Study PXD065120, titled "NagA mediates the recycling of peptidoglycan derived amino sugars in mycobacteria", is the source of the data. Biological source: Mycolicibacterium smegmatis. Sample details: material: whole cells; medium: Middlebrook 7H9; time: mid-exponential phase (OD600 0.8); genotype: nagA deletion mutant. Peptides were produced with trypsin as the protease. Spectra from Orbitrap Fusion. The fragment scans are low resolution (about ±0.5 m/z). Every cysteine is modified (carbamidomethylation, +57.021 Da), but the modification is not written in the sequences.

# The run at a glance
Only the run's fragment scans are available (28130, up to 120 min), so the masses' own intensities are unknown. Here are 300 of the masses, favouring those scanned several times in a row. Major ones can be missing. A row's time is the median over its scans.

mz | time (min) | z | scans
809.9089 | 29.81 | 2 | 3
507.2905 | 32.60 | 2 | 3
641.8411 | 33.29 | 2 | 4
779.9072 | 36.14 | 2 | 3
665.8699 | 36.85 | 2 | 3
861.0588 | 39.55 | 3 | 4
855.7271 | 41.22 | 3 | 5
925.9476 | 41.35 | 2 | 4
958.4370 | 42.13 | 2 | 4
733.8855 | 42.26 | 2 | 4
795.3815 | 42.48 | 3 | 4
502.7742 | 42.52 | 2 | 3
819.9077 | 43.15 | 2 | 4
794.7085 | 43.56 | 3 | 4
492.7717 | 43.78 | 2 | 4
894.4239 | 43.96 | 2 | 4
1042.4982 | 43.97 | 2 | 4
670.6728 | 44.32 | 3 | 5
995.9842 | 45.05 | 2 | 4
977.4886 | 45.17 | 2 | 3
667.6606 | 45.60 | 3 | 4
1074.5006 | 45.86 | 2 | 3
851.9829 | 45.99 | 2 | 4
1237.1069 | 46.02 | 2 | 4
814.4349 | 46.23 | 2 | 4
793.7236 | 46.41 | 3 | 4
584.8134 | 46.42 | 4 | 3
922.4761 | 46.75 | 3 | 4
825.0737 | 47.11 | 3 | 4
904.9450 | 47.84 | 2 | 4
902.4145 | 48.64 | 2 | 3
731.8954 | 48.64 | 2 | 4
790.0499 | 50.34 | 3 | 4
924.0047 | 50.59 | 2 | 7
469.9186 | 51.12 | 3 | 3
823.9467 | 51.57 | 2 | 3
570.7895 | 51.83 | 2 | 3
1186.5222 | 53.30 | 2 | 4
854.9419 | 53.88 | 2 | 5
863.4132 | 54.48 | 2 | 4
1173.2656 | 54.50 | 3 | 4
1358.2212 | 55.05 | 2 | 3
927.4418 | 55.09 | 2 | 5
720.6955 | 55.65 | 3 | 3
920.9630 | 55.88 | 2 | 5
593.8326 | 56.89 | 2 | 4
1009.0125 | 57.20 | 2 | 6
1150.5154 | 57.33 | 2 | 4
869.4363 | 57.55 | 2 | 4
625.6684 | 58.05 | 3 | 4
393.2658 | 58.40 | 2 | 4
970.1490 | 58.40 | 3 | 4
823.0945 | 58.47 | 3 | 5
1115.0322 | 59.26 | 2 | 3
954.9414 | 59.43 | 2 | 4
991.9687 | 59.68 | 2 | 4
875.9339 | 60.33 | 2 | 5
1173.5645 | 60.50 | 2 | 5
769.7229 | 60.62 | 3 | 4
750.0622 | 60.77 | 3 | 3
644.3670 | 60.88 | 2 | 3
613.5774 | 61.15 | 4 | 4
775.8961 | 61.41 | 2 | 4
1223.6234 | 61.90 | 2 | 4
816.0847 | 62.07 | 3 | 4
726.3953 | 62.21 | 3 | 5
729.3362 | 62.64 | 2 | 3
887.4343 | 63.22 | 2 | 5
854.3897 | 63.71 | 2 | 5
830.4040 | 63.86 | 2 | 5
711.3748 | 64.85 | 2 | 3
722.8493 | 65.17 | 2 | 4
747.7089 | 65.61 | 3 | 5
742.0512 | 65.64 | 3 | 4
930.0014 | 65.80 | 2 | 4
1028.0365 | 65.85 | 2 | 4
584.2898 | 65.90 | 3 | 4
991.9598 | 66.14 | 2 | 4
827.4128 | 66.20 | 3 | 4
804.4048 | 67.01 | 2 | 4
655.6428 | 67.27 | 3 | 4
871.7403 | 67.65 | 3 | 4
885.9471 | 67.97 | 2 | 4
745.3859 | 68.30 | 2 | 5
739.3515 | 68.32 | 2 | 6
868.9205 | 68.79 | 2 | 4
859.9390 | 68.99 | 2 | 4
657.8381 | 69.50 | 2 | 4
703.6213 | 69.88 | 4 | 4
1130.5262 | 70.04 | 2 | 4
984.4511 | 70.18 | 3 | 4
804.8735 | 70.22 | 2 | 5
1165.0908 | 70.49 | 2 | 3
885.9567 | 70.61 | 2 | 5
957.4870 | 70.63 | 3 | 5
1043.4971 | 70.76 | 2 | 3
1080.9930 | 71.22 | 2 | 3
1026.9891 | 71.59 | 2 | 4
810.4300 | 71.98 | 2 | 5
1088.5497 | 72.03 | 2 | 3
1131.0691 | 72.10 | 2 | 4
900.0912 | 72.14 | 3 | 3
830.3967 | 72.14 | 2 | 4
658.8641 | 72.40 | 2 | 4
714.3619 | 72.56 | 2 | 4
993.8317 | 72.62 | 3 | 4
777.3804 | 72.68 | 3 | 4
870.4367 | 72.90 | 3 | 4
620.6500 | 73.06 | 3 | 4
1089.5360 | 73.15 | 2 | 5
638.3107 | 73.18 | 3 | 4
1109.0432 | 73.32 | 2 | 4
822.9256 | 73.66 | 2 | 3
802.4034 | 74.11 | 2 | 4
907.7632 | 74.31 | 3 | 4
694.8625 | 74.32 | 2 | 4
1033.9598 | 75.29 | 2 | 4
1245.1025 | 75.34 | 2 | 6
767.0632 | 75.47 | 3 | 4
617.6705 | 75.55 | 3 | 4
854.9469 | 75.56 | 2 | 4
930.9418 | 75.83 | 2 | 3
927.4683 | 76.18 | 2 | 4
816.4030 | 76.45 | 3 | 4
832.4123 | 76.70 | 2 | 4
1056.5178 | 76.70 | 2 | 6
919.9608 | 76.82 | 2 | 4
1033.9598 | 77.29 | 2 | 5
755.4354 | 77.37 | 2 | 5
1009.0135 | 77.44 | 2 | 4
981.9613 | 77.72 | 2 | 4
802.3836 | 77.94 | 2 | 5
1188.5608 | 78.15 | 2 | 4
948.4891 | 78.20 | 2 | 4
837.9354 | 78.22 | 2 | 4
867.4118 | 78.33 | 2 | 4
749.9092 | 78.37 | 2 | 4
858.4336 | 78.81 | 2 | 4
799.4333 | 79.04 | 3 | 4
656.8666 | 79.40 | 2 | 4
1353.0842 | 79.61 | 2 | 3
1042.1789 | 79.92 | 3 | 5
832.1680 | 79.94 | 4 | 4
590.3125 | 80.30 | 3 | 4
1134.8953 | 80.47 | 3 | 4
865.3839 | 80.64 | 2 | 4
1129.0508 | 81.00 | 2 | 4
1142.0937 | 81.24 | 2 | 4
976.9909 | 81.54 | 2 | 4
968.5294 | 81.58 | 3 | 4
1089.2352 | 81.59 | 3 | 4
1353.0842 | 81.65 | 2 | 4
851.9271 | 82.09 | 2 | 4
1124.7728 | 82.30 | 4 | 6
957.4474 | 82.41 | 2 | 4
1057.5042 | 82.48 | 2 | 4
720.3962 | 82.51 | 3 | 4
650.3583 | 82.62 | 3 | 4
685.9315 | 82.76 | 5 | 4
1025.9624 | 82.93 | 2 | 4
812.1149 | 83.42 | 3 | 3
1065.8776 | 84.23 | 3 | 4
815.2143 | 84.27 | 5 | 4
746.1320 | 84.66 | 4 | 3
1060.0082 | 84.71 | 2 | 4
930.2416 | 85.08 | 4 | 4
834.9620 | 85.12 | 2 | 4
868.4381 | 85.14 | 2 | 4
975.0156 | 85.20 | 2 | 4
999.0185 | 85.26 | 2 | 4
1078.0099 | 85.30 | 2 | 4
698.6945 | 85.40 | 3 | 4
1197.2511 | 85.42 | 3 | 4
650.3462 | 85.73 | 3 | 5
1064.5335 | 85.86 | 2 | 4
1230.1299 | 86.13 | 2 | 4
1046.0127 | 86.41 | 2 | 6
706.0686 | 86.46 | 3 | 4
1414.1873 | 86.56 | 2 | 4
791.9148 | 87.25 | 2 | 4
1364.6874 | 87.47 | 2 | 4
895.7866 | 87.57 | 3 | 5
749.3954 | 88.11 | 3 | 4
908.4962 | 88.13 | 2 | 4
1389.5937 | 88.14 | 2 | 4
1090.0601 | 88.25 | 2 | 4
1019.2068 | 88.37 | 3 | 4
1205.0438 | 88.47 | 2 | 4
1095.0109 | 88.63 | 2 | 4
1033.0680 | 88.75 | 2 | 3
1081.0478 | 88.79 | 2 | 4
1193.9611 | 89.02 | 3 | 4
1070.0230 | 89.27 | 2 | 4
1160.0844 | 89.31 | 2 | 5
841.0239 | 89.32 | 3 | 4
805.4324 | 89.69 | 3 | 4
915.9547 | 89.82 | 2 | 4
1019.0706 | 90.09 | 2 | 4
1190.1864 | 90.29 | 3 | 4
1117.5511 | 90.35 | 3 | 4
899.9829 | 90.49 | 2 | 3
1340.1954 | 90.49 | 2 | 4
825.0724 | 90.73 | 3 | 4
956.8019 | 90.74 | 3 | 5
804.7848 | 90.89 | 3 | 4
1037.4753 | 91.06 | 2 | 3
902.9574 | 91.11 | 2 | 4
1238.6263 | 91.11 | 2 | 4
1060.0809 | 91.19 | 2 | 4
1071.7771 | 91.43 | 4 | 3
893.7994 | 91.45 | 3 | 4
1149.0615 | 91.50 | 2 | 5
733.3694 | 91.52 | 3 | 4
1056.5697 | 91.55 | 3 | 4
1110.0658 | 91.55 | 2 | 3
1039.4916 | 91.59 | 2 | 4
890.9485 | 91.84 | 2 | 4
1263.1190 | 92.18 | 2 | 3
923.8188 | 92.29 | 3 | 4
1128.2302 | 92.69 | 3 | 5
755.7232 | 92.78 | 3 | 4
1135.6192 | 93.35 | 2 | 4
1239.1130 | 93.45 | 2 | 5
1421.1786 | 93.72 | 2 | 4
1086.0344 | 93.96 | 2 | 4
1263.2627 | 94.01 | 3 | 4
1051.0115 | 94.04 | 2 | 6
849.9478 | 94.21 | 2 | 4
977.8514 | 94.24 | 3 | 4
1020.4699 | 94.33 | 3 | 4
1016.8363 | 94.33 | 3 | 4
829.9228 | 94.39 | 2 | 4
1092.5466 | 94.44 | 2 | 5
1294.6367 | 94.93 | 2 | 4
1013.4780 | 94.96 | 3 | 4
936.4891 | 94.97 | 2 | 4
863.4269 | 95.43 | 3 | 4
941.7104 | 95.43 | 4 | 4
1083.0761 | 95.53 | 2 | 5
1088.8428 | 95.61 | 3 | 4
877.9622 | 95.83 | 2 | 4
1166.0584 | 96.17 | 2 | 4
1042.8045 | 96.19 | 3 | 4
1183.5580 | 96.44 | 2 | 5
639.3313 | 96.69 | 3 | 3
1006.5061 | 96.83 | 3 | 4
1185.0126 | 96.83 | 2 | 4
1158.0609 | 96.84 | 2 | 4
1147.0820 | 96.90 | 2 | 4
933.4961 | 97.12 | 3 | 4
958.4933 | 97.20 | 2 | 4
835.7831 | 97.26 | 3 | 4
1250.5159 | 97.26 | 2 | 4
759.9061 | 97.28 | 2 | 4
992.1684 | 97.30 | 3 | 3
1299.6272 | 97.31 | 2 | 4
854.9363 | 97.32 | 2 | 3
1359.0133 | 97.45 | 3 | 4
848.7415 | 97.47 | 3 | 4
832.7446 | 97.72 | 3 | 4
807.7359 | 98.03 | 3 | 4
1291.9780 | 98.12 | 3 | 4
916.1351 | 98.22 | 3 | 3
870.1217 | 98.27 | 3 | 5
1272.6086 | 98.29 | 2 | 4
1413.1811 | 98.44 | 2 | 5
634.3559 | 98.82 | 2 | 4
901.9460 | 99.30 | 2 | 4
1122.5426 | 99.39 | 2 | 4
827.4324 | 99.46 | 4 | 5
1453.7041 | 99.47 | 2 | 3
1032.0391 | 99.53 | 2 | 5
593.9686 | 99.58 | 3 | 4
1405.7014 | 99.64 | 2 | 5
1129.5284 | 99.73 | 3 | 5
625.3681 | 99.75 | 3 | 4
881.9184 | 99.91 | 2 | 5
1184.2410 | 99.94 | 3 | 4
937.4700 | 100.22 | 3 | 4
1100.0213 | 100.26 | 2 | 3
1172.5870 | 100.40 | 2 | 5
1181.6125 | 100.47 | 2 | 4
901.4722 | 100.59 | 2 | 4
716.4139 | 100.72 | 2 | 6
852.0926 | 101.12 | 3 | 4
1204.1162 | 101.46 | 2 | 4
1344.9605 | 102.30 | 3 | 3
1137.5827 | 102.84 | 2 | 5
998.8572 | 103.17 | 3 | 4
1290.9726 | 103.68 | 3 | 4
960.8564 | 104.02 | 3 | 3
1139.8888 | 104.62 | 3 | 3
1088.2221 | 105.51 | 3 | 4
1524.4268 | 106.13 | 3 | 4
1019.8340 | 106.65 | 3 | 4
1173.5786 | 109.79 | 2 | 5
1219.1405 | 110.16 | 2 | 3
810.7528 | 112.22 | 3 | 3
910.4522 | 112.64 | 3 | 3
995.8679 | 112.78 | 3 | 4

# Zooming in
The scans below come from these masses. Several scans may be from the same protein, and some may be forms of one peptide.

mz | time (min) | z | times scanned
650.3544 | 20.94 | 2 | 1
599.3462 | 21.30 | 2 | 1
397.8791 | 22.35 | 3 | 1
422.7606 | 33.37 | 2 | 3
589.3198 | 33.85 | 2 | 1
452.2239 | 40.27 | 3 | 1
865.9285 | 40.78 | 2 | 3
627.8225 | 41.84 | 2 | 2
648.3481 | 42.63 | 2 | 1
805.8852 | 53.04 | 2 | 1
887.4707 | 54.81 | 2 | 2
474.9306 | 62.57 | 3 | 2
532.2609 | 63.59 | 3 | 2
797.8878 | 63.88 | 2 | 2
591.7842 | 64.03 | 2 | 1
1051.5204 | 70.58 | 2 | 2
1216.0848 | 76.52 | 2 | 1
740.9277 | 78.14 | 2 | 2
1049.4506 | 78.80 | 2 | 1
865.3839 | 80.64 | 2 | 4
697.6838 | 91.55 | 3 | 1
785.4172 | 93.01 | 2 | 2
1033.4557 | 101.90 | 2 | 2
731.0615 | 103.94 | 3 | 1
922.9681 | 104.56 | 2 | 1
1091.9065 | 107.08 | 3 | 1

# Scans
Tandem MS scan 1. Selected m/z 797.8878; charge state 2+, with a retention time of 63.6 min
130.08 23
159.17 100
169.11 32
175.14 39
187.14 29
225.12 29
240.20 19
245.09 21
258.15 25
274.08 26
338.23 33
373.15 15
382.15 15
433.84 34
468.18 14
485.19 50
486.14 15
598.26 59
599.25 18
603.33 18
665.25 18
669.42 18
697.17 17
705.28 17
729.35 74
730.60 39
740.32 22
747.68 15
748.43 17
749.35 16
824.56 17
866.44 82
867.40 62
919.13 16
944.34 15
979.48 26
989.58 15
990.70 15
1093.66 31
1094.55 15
Matches:
#1 VSADENLHMIFYR | 0.99
Protein: Acyl-acyl-carrier protein desaturase DesA1 (des, I7FL78)
Annotated peaks: a2 159.17, b2-H2O 169.11, y1 175.14, b2 187.14, b3-H2O 240.20, b3 258.15, y2 338.23, b4 373.15, y6^2 or b8^2 433.84, y3-NH3 468.18, y3 485.19, y3 isotope 486.14, y4 598.26, y10^2 669.42, y5 or b7 729.35, y12^2 748.43, y6 866.44, y7 or b9-H2O 979.48, y8 1093.66, y8 isotope 1094.55

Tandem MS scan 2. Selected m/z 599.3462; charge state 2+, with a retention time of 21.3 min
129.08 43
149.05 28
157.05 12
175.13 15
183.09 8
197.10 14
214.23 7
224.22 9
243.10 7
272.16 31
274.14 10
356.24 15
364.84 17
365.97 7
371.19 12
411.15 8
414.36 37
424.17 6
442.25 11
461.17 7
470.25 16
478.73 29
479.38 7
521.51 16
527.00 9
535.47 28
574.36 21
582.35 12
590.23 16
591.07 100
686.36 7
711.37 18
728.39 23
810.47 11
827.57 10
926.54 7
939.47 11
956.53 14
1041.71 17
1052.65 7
Matches:
#1 KIEVHYRPR | 0.99
Protein: Aldehyde dehydrogenase (MSMEG_0889, A0QQV4)
Annotated peaks: y1-H2O 157.05, y1 175.13, a2 214.23, b2-H2O 224.22, y2 272.16, y5^2 364.84, b3 371.19, y3-NH3 411.15, y6^2 414.36, a4 442.25, b4 470.25, y7^2 478.73, y8^2 535.47, y4-NH3 574.36, y5-NH3 711.37, y5 728.39, y6-NH3 810.47, y6 827.57, b7 926.54, y7-NH3 939.47, y7 956.53, y8-NH3 1052.65

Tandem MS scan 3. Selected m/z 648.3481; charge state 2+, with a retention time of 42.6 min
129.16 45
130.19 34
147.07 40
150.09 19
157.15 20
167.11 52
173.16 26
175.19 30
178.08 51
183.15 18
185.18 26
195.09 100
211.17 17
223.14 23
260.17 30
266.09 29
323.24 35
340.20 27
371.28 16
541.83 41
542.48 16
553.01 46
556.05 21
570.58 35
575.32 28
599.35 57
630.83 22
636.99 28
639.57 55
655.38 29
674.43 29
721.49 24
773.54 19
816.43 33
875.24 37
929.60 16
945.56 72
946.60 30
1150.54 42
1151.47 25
Matches:
#1 GVGHGDVVGVMLR | 0.99
Protein: Fatty-acid-CoA ligase FadD6 (fadD6, I7GER0)
Annotated peaks: a2 129.16, b2 157.15, y1 175.19, a4 323.24, y10^2 541.83, y11^2 570.58, y5 575.32, p-H2O^2 639.57, y6 674.43, b8 721.49, y7 773.54, y9 945.56, y9 isotope 946.60

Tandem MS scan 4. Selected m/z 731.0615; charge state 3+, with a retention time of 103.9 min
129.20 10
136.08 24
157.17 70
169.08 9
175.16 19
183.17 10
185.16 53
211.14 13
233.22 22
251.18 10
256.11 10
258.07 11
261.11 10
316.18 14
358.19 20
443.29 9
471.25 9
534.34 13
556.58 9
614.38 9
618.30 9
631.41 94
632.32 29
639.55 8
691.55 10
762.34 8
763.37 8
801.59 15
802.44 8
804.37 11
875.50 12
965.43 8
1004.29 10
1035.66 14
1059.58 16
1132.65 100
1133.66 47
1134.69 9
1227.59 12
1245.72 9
Matches:
#1 ALADAFYGHLPAYAVPLFVR | 0.99
Protein: Fatty-acid-CoA ligase FadD6 (fadD6, I7GER0)
Annotated peaks: Y immonium 136.08, a2 or y1-H2O 157.17, y1 175.16, b2 185.16, y3^2 211.14, b3 256.11, y5^2 316.18, y4 534.34, b12^2 or y5-NH3 614.38, y5 631.41, y5 isotope 632.32, y7 801.59, y7 isotope 802.44, y15^2 875.50, y18^2 1004.29, y9 1035.66, b10 1059.58, y10 1132.65, y10 isotope 1133.66, b12 1227.59, y11 1245.72

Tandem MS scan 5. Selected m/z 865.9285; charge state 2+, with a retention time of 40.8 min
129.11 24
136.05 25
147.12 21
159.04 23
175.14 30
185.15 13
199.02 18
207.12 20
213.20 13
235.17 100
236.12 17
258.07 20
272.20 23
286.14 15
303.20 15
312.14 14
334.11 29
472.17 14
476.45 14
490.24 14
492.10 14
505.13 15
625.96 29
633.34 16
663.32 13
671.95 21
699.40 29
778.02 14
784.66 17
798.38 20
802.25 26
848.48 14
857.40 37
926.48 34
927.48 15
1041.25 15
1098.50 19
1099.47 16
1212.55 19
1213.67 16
Matches:
#1 YAVWLGDHRDEIEK | 0.99
Protein: Aldehyde dehydrogenase (MSMEG_0889, A0QQV4)
Annotated peaks: y1-H2O 129.11, y1 147.12, W immonium 159.04, a2 207.12, b2 235.17, y2-H2O 258.07, b3 334.11, y5 or b5 633.34, b11^2 671.95, y11^2 699.40, p-H2O^2 857.40, y7 926.48, y7 isotope 927.48, y9 1098.50, y9 isotope 1099.47

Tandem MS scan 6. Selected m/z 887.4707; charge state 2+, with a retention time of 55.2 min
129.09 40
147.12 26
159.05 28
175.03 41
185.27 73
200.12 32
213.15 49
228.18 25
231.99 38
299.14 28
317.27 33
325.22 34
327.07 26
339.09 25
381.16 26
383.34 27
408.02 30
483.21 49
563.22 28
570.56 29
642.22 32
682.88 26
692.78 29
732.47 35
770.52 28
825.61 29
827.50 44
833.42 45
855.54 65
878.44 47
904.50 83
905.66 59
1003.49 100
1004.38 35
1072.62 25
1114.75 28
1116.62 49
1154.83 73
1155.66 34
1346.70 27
Matches:
#1 LVSQTEIVATANAEATR | 0.99
Protein: Cell division initiation protein (MSMEG_2416, A0QV18)
Annotated peaks: y1 175.03, a2 185.27, b2 213.15, y7 732.47, y8 833.42, p-H2O^2 878.44, y9 904.50, y9 isotope 905.66, y10 1003.49, y10 isotope 1004.38, y11 1116.62, y13 1346.70

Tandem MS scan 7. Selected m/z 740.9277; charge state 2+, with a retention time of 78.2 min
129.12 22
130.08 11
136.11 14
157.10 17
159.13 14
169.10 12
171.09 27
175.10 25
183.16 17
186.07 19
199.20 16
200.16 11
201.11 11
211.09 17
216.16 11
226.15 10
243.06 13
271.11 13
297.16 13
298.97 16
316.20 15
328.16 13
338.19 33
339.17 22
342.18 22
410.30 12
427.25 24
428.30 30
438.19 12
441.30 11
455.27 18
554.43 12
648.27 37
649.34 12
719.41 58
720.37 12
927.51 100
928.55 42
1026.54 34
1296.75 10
Matches:
#1 ALGGGVVPLSAVVADR | 0.90
Protein: ornithine aminotransferase (MSMEI_1378, I7G3X8)
Annotated peaks: a2 or y1-H2O 157.10, y1 175.10, a4 271.11, a5 328.16, b5-H2O 338.19, a6 427.25, b6-NH3 438.19, b6 455.27, b7 or y11-H2O^2 554.43, y9 927.51, y9 isotope 928.55, y10 1026.54, y14 1296.75

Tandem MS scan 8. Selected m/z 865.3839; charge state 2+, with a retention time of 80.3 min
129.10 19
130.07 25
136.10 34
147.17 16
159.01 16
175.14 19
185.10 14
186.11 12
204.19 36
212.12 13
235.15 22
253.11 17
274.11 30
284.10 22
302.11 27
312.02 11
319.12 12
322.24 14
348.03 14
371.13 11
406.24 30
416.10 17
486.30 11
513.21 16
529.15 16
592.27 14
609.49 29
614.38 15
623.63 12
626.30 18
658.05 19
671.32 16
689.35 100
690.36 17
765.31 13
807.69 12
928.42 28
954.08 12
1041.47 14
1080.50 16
Matches:
#1 DWNPHDYIPWSDGK | 0.99
Protein: Acyl-acyl-carrier protein desaturase DesA1 (des, I7FL78)
Annotated peaks: y1-H2O 129.10, y1-NH3 130.07, Y immonium 136.10, y1 147.17, W immonium 159.01, y2 204.19, a2 274.11, b2-H2O 284.10, b2 302.11, y3 319.12, y4 406.24, b3 416.10, b4 513.21, y5 592.27, y10^2 609.49, y11^2 658.05, y6-H2O 671.32, y6 689.35, y6 isotope 690.36, b6 765.31, b7 928.42, b8 1041.47, y9 1080.50

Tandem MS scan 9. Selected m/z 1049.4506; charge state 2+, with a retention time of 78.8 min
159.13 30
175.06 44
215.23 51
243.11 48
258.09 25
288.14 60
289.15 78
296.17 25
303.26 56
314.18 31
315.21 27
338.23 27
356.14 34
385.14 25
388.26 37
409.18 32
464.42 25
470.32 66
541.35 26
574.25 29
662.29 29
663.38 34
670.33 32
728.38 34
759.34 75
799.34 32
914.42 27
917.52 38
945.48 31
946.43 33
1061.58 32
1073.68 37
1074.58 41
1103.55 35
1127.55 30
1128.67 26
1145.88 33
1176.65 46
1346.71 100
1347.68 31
Matches:
#1 EIAMNM[Oxidation]GM[Oxidation]DGAWGQWVNR | 0.60
#2 EIAM[Oxidation]NM[Oxidation]GMDGAWGQWVNR | 0.20
#3 EIAM[Oxidation]NMGM[Oxidation]DGAWGQWVNR | 0.15
Protein: Acyl-acyl-carrier protein desaturase DesA1 (des, I7FL78)
Annotated peaks under the best match: W immonium 159.13, y1 175.06, a2 215.23, b2 243.11, y2 289.15, b3-H2O 296.17, b3 314.18, y3 388.26, b5-H2O 541.35, y4 574.25, y6 759.34, y7 945.48, y9 1073.68

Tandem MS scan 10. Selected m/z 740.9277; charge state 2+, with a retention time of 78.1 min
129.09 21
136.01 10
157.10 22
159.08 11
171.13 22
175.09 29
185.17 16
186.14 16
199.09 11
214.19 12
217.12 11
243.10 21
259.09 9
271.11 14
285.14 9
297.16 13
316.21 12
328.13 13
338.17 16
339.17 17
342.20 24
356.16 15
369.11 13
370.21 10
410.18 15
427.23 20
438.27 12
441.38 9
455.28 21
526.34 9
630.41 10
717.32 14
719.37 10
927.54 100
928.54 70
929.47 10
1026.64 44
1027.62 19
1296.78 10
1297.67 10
Same precursor as scan 7 and at about the same time. Shared peaks include that scan's b6, y1, y9, y10 and y14.
Matches:
#1 ALGGGVVPLSAVVADR | 0.90
Protein: ornithine aminotransferase (MSMEI_1378, I7G3X8)
Annotated peaks: a2 or y1-H2O 157.10, y1 175.09, b2 185.17, a3 214.19, a4 271.11, a5 328.13, b5-H2O 338.17, b5-NH3 339.17, b5 356.16, a6 427.23, b6-NH3 438.27, b6 455.28, a7 526.34, y6 630.41, y7 717.32, y9 927.54, y9 isotope 928.54, y10 1026.64, y10 isotope 1027.62, y14 1296.78

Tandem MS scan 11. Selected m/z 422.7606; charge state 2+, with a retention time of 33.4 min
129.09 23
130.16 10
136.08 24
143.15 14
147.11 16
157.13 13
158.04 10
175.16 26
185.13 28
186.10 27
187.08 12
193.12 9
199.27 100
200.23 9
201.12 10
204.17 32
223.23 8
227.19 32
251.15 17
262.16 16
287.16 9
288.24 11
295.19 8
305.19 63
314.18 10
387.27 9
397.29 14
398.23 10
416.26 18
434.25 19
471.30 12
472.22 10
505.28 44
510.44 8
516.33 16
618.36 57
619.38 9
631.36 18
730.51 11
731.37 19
Matches:
#1 LLIAETGK | 0.99
Protein: Aldehyde dehydrogenase (MSMEG_0889, A0QQV4)
Annotated peaks: y1-H2O 129.09, y1 147.11, a2 199.27, y2 204.17, b2 227.19, y3-H2O 287.16, y3 305.19, y4-H2O 416.26, y4 434.25, y5 505.28, y6 618.36, y6 isotope 619.38, y7 731.37

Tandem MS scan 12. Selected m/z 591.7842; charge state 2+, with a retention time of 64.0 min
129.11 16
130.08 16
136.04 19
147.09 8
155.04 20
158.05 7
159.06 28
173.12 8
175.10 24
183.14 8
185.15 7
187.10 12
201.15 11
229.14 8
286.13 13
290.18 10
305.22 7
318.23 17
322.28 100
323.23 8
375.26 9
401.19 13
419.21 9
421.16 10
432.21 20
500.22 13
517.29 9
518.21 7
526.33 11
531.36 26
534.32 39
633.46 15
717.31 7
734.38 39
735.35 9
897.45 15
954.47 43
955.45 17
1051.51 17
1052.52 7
Matches:
#1 MPGYTVPDFR | 0.99
Protein: Acyl-acyl-carrier protein desaturase DesA1 (des, I7FL78)
Annotated peaks: Y immonium 136.04, y1-NH3 158.05, y1 175.10, a2 201.15, b2 229.14, b3 286.13, y2-NH3 305.22, y2 322.28, y3-H2O 419.21, a4 421.16, b4-NH3 432.21, y4-NH3 or y9-H2O^2 517.29, y9^2 526.33, y4 534.32, y5 633.46, y6-NH3 717.31, y6 734.38, y6 isotope 735.35, y7 897.45, y8 954.47, y8 isotope 955.45, y9 1051.51, y9 isotope 1052.52

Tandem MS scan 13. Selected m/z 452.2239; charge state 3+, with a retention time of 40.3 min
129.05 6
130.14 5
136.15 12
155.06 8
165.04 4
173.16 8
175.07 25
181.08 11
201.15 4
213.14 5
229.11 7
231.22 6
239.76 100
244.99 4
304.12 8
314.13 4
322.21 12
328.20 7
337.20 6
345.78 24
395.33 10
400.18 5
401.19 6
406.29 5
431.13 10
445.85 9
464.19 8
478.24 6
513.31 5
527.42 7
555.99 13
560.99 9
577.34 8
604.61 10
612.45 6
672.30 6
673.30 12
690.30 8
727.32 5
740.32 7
Matches:
#1 M[Oxidation]PGYTVPDFRR | 0.99
Protein: Acyl-acyl-carrier protein desaturase DesA1 (des, I7FL78)
Annotated peaks: Y immonium 136.15, y1 175.07, y3^2 239.76, b2 244.99, y5^2 345.78, y6^2 395.33, y7^2 445.85, y3 478.24, y8^2 527.42, y9^2 555.99, y10^2 604.61, y5-NH3 673.30, y5 690.30

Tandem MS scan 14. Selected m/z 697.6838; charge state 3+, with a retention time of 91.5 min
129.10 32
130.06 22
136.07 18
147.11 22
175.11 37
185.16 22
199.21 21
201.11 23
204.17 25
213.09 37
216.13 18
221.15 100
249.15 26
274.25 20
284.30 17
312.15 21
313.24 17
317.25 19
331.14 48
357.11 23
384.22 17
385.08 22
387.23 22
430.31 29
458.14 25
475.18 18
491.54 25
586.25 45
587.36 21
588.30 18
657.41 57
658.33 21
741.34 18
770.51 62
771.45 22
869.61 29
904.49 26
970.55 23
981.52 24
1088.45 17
Matches:
#1 TFACEHWGVVPDVYLLGK | 0.90
Protein: ornithine aminotransferase (MSMEI_1378, I7G3X8)
Annotated peaks: y1-H2O 129.10, Y immonium 136.07, y1 147.11, y2 204.17, a2 221.15, b2 249.15, y3 317.25, y4 430.31, y8 904.49, b9 1088.45

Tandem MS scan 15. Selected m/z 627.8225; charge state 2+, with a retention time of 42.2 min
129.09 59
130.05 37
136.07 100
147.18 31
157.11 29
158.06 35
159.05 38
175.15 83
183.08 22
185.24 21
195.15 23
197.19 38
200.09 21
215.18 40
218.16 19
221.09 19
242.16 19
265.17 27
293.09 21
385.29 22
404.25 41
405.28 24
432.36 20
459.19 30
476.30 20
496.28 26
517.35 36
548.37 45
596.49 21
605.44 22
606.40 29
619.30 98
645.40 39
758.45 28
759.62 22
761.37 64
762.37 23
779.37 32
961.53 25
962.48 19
Matches:
#1 RGFGPYTPGFR | 0.60
#2 anything else | 0.40
Protein: ornithine aminotransferase (MSMEI_1378, I7G3X8), if the peptide is right
Annotated peaks: a1 129.09, Y immonium 136.07, y1-H2O 157.11, y1 175.15, b2-NH3 197.19, y4-NH3 459.19, y4 476.30, b7-H2O 761.37, b7 779.37

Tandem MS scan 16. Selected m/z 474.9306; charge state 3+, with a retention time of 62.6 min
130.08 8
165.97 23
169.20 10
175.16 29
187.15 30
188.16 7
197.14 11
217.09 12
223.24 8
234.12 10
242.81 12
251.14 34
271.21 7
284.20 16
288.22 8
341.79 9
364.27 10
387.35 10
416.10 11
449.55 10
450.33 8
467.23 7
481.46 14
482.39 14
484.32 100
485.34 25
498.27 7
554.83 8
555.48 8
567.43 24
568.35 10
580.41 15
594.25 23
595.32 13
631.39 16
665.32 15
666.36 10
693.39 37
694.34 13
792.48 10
Matches:
#1 IHLDDVVM[Oxidation]PVLR | 0.99
Protein: Acyl-acyl-carrier protein desaturase DesA1 (des, I7FL78)
Annotated peaks: y1 175.16, a2 223.24, y4^2 242.81, b2 251.14, y2-NH3 271.21, y2 288.22, b3 364.27, y3 387.35, y4-NH3 467.23, y4 484.32, y4 isotope 485.34, b5 594.25, y5 631.39, b6 693.39, b6 isotope 694.34, b7 792.48

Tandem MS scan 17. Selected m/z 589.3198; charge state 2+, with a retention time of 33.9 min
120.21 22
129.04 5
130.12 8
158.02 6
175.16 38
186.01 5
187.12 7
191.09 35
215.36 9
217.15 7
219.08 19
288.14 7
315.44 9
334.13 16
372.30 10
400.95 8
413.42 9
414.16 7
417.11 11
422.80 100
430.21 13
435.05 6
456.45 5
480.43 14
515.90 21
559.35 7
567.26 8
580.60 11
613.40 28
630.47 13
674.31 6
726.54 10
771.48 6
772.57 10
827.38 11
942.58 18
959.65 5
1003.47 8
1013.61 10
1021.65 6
Matches:
#1 FADTLAEVRR | 0.99
Protein: ornithine aminotransferase (MSMEI_1378, I7G3X8)
Annotated peaks: y1-NH3 158.02, y1 175.16, a2 191.09, b2 219.08, b3 334.13, y6^2 372.30, b4-H2O 417.11, y7^2 422.80, y3 430.21, b4 435.05, y8^2 480.43, y9^2 515.90, y4 559.35, p-H2O^2 580.60, y5-NH3 613.40, y5 630.47, y7-NH3 827.38, y8-NH3 942.58, y8 959.65, b9 1003.47, y9-NH3 1013.61

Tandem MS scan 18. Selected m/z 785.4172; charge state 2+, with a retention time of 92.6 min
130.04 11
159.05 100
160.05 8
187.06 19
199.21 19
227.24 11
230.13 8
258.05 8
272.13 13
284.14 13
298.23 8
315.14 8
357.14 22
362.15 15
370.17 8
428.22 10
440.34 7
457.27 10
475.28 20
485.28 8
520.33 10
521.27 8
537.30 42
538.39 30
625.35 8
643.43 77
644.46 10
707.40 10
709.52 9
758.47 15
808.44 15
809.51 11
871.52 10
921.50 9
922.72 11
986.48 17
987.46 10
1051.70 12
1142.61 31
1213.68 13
Matches:
#1 GLWAGVDIDPALGTGK | 0.99
Protein: ornithine aminotransferase (MSMEI_1378, I7G3X8)
Annotated peaks: y1-NH3 130.04, W immonium 159.05, y2-NH3 187.06, b3 357.14, y4 362.15, b4 428.22, a5 or y5-H2O 457.27, y5 475.28, b5 485.28, y7-H2O 625.35, y7 643.43, y7 isotope 644.46, y8 758.47, y9 871.52, y10 986.48, y10 isotope 987.46, y12 1142.61, y13 1213.68

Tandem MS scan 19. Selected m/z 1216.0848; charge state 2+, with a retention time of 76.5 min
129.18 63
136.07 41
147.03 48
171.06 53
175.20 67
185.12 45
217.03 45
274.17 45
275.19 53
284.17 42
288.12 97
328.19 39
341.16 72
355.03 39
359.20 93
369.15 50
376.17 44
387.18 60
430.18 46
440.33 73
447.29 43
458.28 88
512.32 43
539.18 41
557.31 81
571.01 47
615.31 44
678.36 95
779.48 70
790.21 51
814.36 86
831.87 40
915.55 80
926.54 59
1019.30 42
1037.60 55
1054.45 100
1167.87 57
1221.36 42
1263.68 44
Matches:
#1 AVSEAVIDNSDYIQFTGSSATGAK | 0.99
Protein: Aldehyde dehydrogenase (MSMEG_0889, A0QQV4)
Annotated peaks: y1-H2O 129.18, Y immonium 136.07, y1 147.03, b2 171.06, y3 275.19, b4-H2O 369.15, y4 376.17, b4 387.18, b5-H2O 440.33, y5 447.29, b5 458.28, b6 557.31, y8 678.36, y9 779.48, y10 926.54, y11 1054.45, y12 1167.87

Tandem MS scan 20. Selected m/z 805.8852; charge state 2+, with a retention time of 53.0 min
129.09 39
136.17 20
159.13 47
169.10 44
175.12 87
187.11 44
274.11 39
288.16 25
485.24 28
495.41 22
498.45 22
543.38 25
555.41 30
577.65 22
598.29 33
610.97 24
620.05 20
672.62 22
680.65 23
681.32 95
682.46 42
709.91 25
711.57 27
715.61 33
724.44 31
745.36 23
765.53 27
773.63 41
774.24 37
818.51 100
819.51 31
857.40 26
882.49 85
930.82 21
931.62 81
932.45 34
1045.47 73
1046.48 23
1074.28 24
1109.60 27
Compared with scan 1, the neutral mass is about 15.99 Da heavier. Recurring here: scan 1's b2, y1, y3 and y4. Moved by the same mass: scan 1's y6 to 882.49, y8 to 1109.60.
Matches:
#1 VSADENLHM[Oxidation]IFYR | 0.99
Protein: Acyl-acyl-carrier protein desaturase DesA1 (des, I7FL78)
Annotated peaks: Y immonium 136.17, a2 159.13, b2-H2O 169.10, y1 175.12, b2 187.11, y3 485.24, y7^2 498.45, y8^2 555.41, y4 598.29, y9-H2O^2 610.97, y9^2 620.05, y5 745.36, y6 882.49, y8 1109.60

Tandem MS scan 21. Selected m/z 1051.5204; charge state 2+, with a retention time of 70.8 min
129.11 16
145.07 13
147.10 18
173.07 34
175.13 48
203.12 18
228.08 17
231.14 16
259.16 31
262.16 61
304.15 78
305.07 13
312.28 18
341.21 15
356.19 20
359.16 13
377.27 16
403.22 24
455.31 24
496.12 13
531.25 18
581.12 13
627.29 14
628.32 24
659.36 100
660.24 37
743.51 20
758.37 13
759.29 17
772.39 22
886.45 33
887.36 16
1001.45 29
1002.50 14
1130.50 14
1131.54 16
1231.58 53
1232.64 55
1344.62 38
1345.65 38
Matches:
#1 TAMVQNLLTEDNLPSYHR | 0.99
Protein: Acyl-acyl-carrier protein desaturase DesA1 (des, I7FL78)
Annotated peaks: a2 145.07, b2 173.07, y1 175.13, b3 304.15, y2 312.28, b4 403.22, b5 531.25, b6-H2O 627.29, b6-NH3 628.32, y5 659.36, y5 isotope 660.24, b7 758.37, y6 772.39, y7 886.45, y7 isotope 887.36, y8 1001.45, y8 isotope 1002.50, y9 1130.50, y10 1231.58, y11 1344.62, y11 isotope 1345.65

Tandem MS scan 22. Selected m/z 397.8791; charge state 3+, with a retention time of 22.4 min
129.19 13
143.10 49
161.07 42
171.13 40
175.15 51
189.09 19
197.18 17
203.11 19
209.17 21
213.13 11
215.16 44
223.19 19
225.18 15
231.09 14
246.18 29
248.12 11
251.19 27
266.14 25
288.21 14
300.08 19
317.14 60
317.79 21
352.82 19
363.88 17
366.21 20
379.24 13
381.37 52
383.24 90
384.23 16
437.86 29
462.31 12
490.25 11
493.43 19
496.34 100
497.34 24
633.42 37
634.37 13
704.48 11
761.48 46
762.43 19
Matches:
#1 STELGAHLHAR | 0.99
Protein: ornithine aminotransferase (MSMEI_1378, I7G3X8)
Annotated peaks: a2 161.07, b2-H2O 171.13, y1 175.15, b2 189.09, y2 246.18, b3-H2O 300.08, y5^2 317.14, y6^2 352.82, y3-NH3 366.21, y7^2 381.37, y3 383.24, y3 isotope 384.23, y8^2 437.86, y9-H2O^2 493.43, y4 496.34, y4 isotope 497.34, y5 633.42, y5 isotope 634.37, y6 704.48, y7 761.48, y7 isotope 762.43

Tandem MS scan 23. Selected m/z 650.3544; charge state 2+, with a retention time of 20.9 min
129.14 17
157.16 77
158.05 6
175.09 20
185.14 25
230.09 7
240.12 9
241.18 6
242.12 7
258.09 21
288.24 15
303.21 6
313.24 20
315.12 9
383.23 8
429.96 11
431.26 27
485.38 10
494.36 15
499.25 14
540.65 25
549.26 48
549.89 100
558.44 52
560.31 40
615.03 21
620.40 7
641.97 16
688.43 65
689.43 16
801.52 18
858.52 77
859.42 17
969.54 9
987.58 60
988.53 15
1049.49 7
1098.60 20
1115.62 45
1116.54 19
Matches:
#1 AIQEGIKEQQR | 0.99
Protein: Cell division initiation protein (MSMEG_2416, A0QV18)
Annotated peaks: a2 or y1-H2O 157.16, y1 175.09, b2 185.14, y2 303.21, b3 313.24, y7^2 429.96, y3 431.26, y8-H2O^2 485.38, y8^2 494.36, b5 499.25, y9^2 558.44, y4 560.31, y10^2 615.03, y5 688.43, y5 isotope 689.43, y6 801.52, y7 858.52, y7 isotope 859.42, y8-H2O or a9 969.54, y8 987.58, y8 isotope 988.53, y9-NH3 1098.60, y9 1115.62, y9 isotope 1116.54

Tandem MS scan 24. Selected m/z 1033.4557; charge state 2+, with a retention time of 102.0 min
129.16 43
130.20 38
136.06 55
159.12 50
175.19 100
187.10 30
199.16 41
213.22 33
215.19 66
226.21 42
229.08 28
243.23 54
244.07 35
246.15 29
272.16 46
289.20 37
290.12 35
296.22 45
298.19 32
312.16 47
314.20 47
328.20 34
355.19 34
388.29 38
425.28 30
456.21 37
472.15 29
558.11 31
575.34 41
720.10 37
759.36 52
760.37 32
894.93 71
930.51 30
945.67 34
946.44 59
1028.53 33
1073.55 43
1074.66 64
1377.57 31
Matches:
#1 EIAMNMGMDGAWGQWVNR | 0.90
Protein: Acyl-acyl-carrier protein desaturase DesA1 (des, I7FL78)
Annotated peaks: W immonium 159.12, y1 175.19, a2 215.19, b2 243.23, y2 289.20, b3-H2O 296.22, b3 314.20, y3 388.29, y6 759.36, y6 isotope 760.37, y7 945.67, y9 1073.55

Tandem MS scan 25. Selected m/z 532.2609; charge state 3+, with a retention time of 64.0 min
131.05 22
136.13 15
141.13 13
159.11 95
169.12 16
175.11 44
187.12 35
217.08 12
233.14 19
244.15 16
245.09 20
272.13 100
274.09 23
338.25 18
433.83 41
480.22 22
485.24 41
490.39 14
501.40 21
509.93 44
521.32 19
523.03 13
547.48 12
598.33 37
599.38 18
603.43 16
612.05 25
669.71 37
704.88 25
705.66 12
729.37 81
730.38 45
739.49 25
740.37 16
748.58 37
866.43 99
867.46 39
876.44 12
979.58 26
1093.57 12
The same neutral mass as scan 1, in a different charge state and at about the same time. Shared peaks include scan 1's b2, y1, y2, y3, y4, y8, y10^2 and y12^2.
Matches:
#1 VSADENLHMIFYR | 0.99
Protein: Acyl-acyl-carrier protein desaturase DesA1 (des, I7FL78)
Annotated peaks: Y immonium 136.13, a2 159.11, b2-H2O 169.12, y1 175.11, b2 187.12, y2 338.25, y6^2 or b8^2 433.83, y3 485.24, y7^2 or b9-H2O^2 490.39, y8^2 547.48, y4 598.33, y4 isotope 599.38, y9^2 612.05, y10^2 669.71, y11^2 704.88, y5 or b7 729.37, y12-H2O^2 739.49, y12^2 748.58, y6 or b8 866.43, y7 979.58, y8 1093.57

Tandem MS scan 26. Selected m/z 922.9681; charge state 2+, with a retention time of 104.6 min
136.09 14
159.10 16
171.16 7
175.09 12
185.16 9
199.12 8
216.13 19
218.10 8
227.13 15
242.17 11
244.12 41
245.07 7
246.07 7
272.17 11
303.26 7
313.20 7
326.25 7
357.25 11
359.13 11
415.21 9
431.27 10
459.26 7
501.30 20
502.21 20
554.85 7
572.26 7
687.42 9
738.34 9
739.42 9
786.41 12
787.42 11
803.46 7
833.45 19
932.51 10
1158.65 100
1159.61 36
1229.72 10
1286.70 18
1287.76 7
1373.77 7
Matches:
#1 GWLDSGAPEVFALAQGAR | 0.99
Protein: Aldehyde dehydrogenase (MSMEG_0889, A0QQV4)
Annotated peaks: W immonium 159.10, y1 175.09, a2 216.13, b2-NH3 227.13, b2 244.12, y3 303.26, b3 357.25, y4 431.27, y5 502.21, b7 or y14^2 687.42, y8 833.45, y9 932.51, y11 1158.65, y12 1229.72, y13 1286.70, y13 isotope 1287.76, y14 1373.77

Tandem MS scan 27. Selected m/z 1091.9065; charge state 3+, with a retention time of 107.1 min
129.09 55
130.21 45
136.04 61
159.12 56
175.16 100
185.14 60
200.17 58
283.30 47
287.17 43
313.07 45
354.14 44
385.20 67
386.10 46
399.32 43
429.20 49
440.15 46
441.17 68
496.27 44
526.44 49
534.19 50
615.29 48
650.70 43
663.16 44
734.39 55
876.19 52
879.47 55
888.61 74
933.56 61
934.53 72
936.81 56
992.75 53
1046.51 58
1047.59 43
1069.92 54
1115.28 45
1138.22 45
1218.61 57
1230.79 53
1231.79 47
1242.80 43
Matches:
#1 DVLGVLHPGEHGSTFGGNPLATAIGSTVVAMLR | 0.90
Protein: ornithine aminotransferase (MSMEI_1378, I7G3X8)
Annotated peaks: y1 175.16, b4 385.20, b7 734.39, y9 933.56, b19^2 936.81, y10 1046.51, y10 isotope 1047.59, y12 1218.61

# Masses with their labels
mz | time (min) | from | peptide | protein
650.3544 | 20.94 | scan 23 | AIQEGIKEQQR | Cell division initiation protein (A0QV18)
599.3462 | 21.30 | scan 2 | KIEVHYRPR | Aldehyde dehydrogenase (A0QQV4)
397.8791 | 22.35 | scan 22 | STELGAHLHAR | ornithine aminotransferase (I7G3X8)
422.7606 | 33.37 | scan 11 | LLIAETGK | Aldehyde dehydrogenase (A0QQV4)
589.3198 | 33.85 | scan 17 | FADTLAEVRR | ornithine aminotransferase (I7G3X8)
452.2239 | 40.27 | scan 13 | M[Oxidation]PGYTVPDFRR | des
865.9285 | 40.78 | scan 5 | YAVWLGDHRDEIEK | Aldehyde dehydrogenase (A0QQV4)
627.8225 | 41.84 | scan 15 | RGFGPYTPGFR (uncertain) | ornithine aminotransferase (I7G3X8), if the peptide is right
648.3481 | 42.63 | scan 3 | GVGHGDVVGVMLR | fadD6
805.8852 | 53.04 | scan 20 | VSADENLHM[Oxidation]IFYR | des
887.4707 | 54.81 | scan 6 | LVSQTEIVATANAEATR | Cell division initiation protein (A0QV18)
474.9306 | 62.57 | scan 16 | IHLDDVVM[Oxidation]PVLR | des
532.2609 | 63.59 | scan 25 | VSADENLHMIFYR | des
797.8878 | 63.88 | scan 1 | VSADENLHMIFYR | des
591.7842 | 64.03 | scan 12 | MPGYTVPDFR | des
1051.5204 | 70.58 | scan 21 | TAMVQNLLTEDNLPSYHR | des
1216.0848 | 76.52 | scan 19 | AVSEAVIDNSDYIQFTGSSATGAK | Aldehyde dehydrogenase (A0QQV4)
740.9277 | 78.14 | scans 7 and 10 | ALGGGVVPLSAVVADR | ornithine aminotransferase (I7G3X8)
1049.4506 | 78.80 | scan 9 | EIAMNM[Oxidation]GM[Oxidation]DGAWGQWVNR (site uncertain) | des
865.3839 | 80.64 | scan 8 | DWNPHDYIPWSDGK | des
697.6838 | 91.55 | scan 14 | TFACEHWGVVPDVYLLGK | ornithine aminotransferase (I7G3X8)
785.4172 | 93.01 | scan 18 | GLWAGVDIDPALGTGK | ornithine aminotransferase (I7G3X8)
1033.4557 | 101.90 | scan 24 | EIAMNMGMDGAWGQWVNR | des
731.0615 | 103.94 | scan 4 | ALADAFYGHLPAYAVPLFVR | fadD6
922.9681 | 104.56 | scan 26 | GWLDSGAPEVFALAQGAR | Aldehyde dehydrogenase (A0QQV4)
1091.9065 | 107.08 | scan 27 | DVLGVLHPGEHGSTFGGNPLATAIGSTVVAMLR | ornithine aminotransferase (I7G3X8)

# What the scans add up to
- Scans 1, 8, 9, 12, 13, 16, 20, 21, 24 and 25: 7 peptides of Acyl-acyl-carrier protein desaturase DesA1 (des, I7FL78). These scans cover residues 32-45, 68-103, 194-206, 233-243 and 258-269 of its 334 residues.
- Scans 2, 5, 11, 19 and 26: 5 peptides of Aldehyde dehydrogenase (MSMEG_0889, A0QQV4). These scans cover residues 68-89, 132-140 and 188-229 of its 509 residues.
- Scans 3 and 4: 2 peptides of Fatty-acid-CoA ligase FadD6 (fadD6, I7GER0). These scans cover residues 92-104 and 513-532 of its 592 residues.
- Scans 6 and 23: 2 peptides of Cell division initiation protein (MSMEG_2416, A0QV18). These scans cover residues 161-188 of its 245 residues.
- Scans 7, 10, 14, 17, 18, 22 and 27: 6 peptides of ornithine aminotransferase (MSMEI_1378, I7G3X8). These scans cover residues 265-331, 339-349, 365-380 and 421-430 of its 430 residues. Scan 15 may belong here too.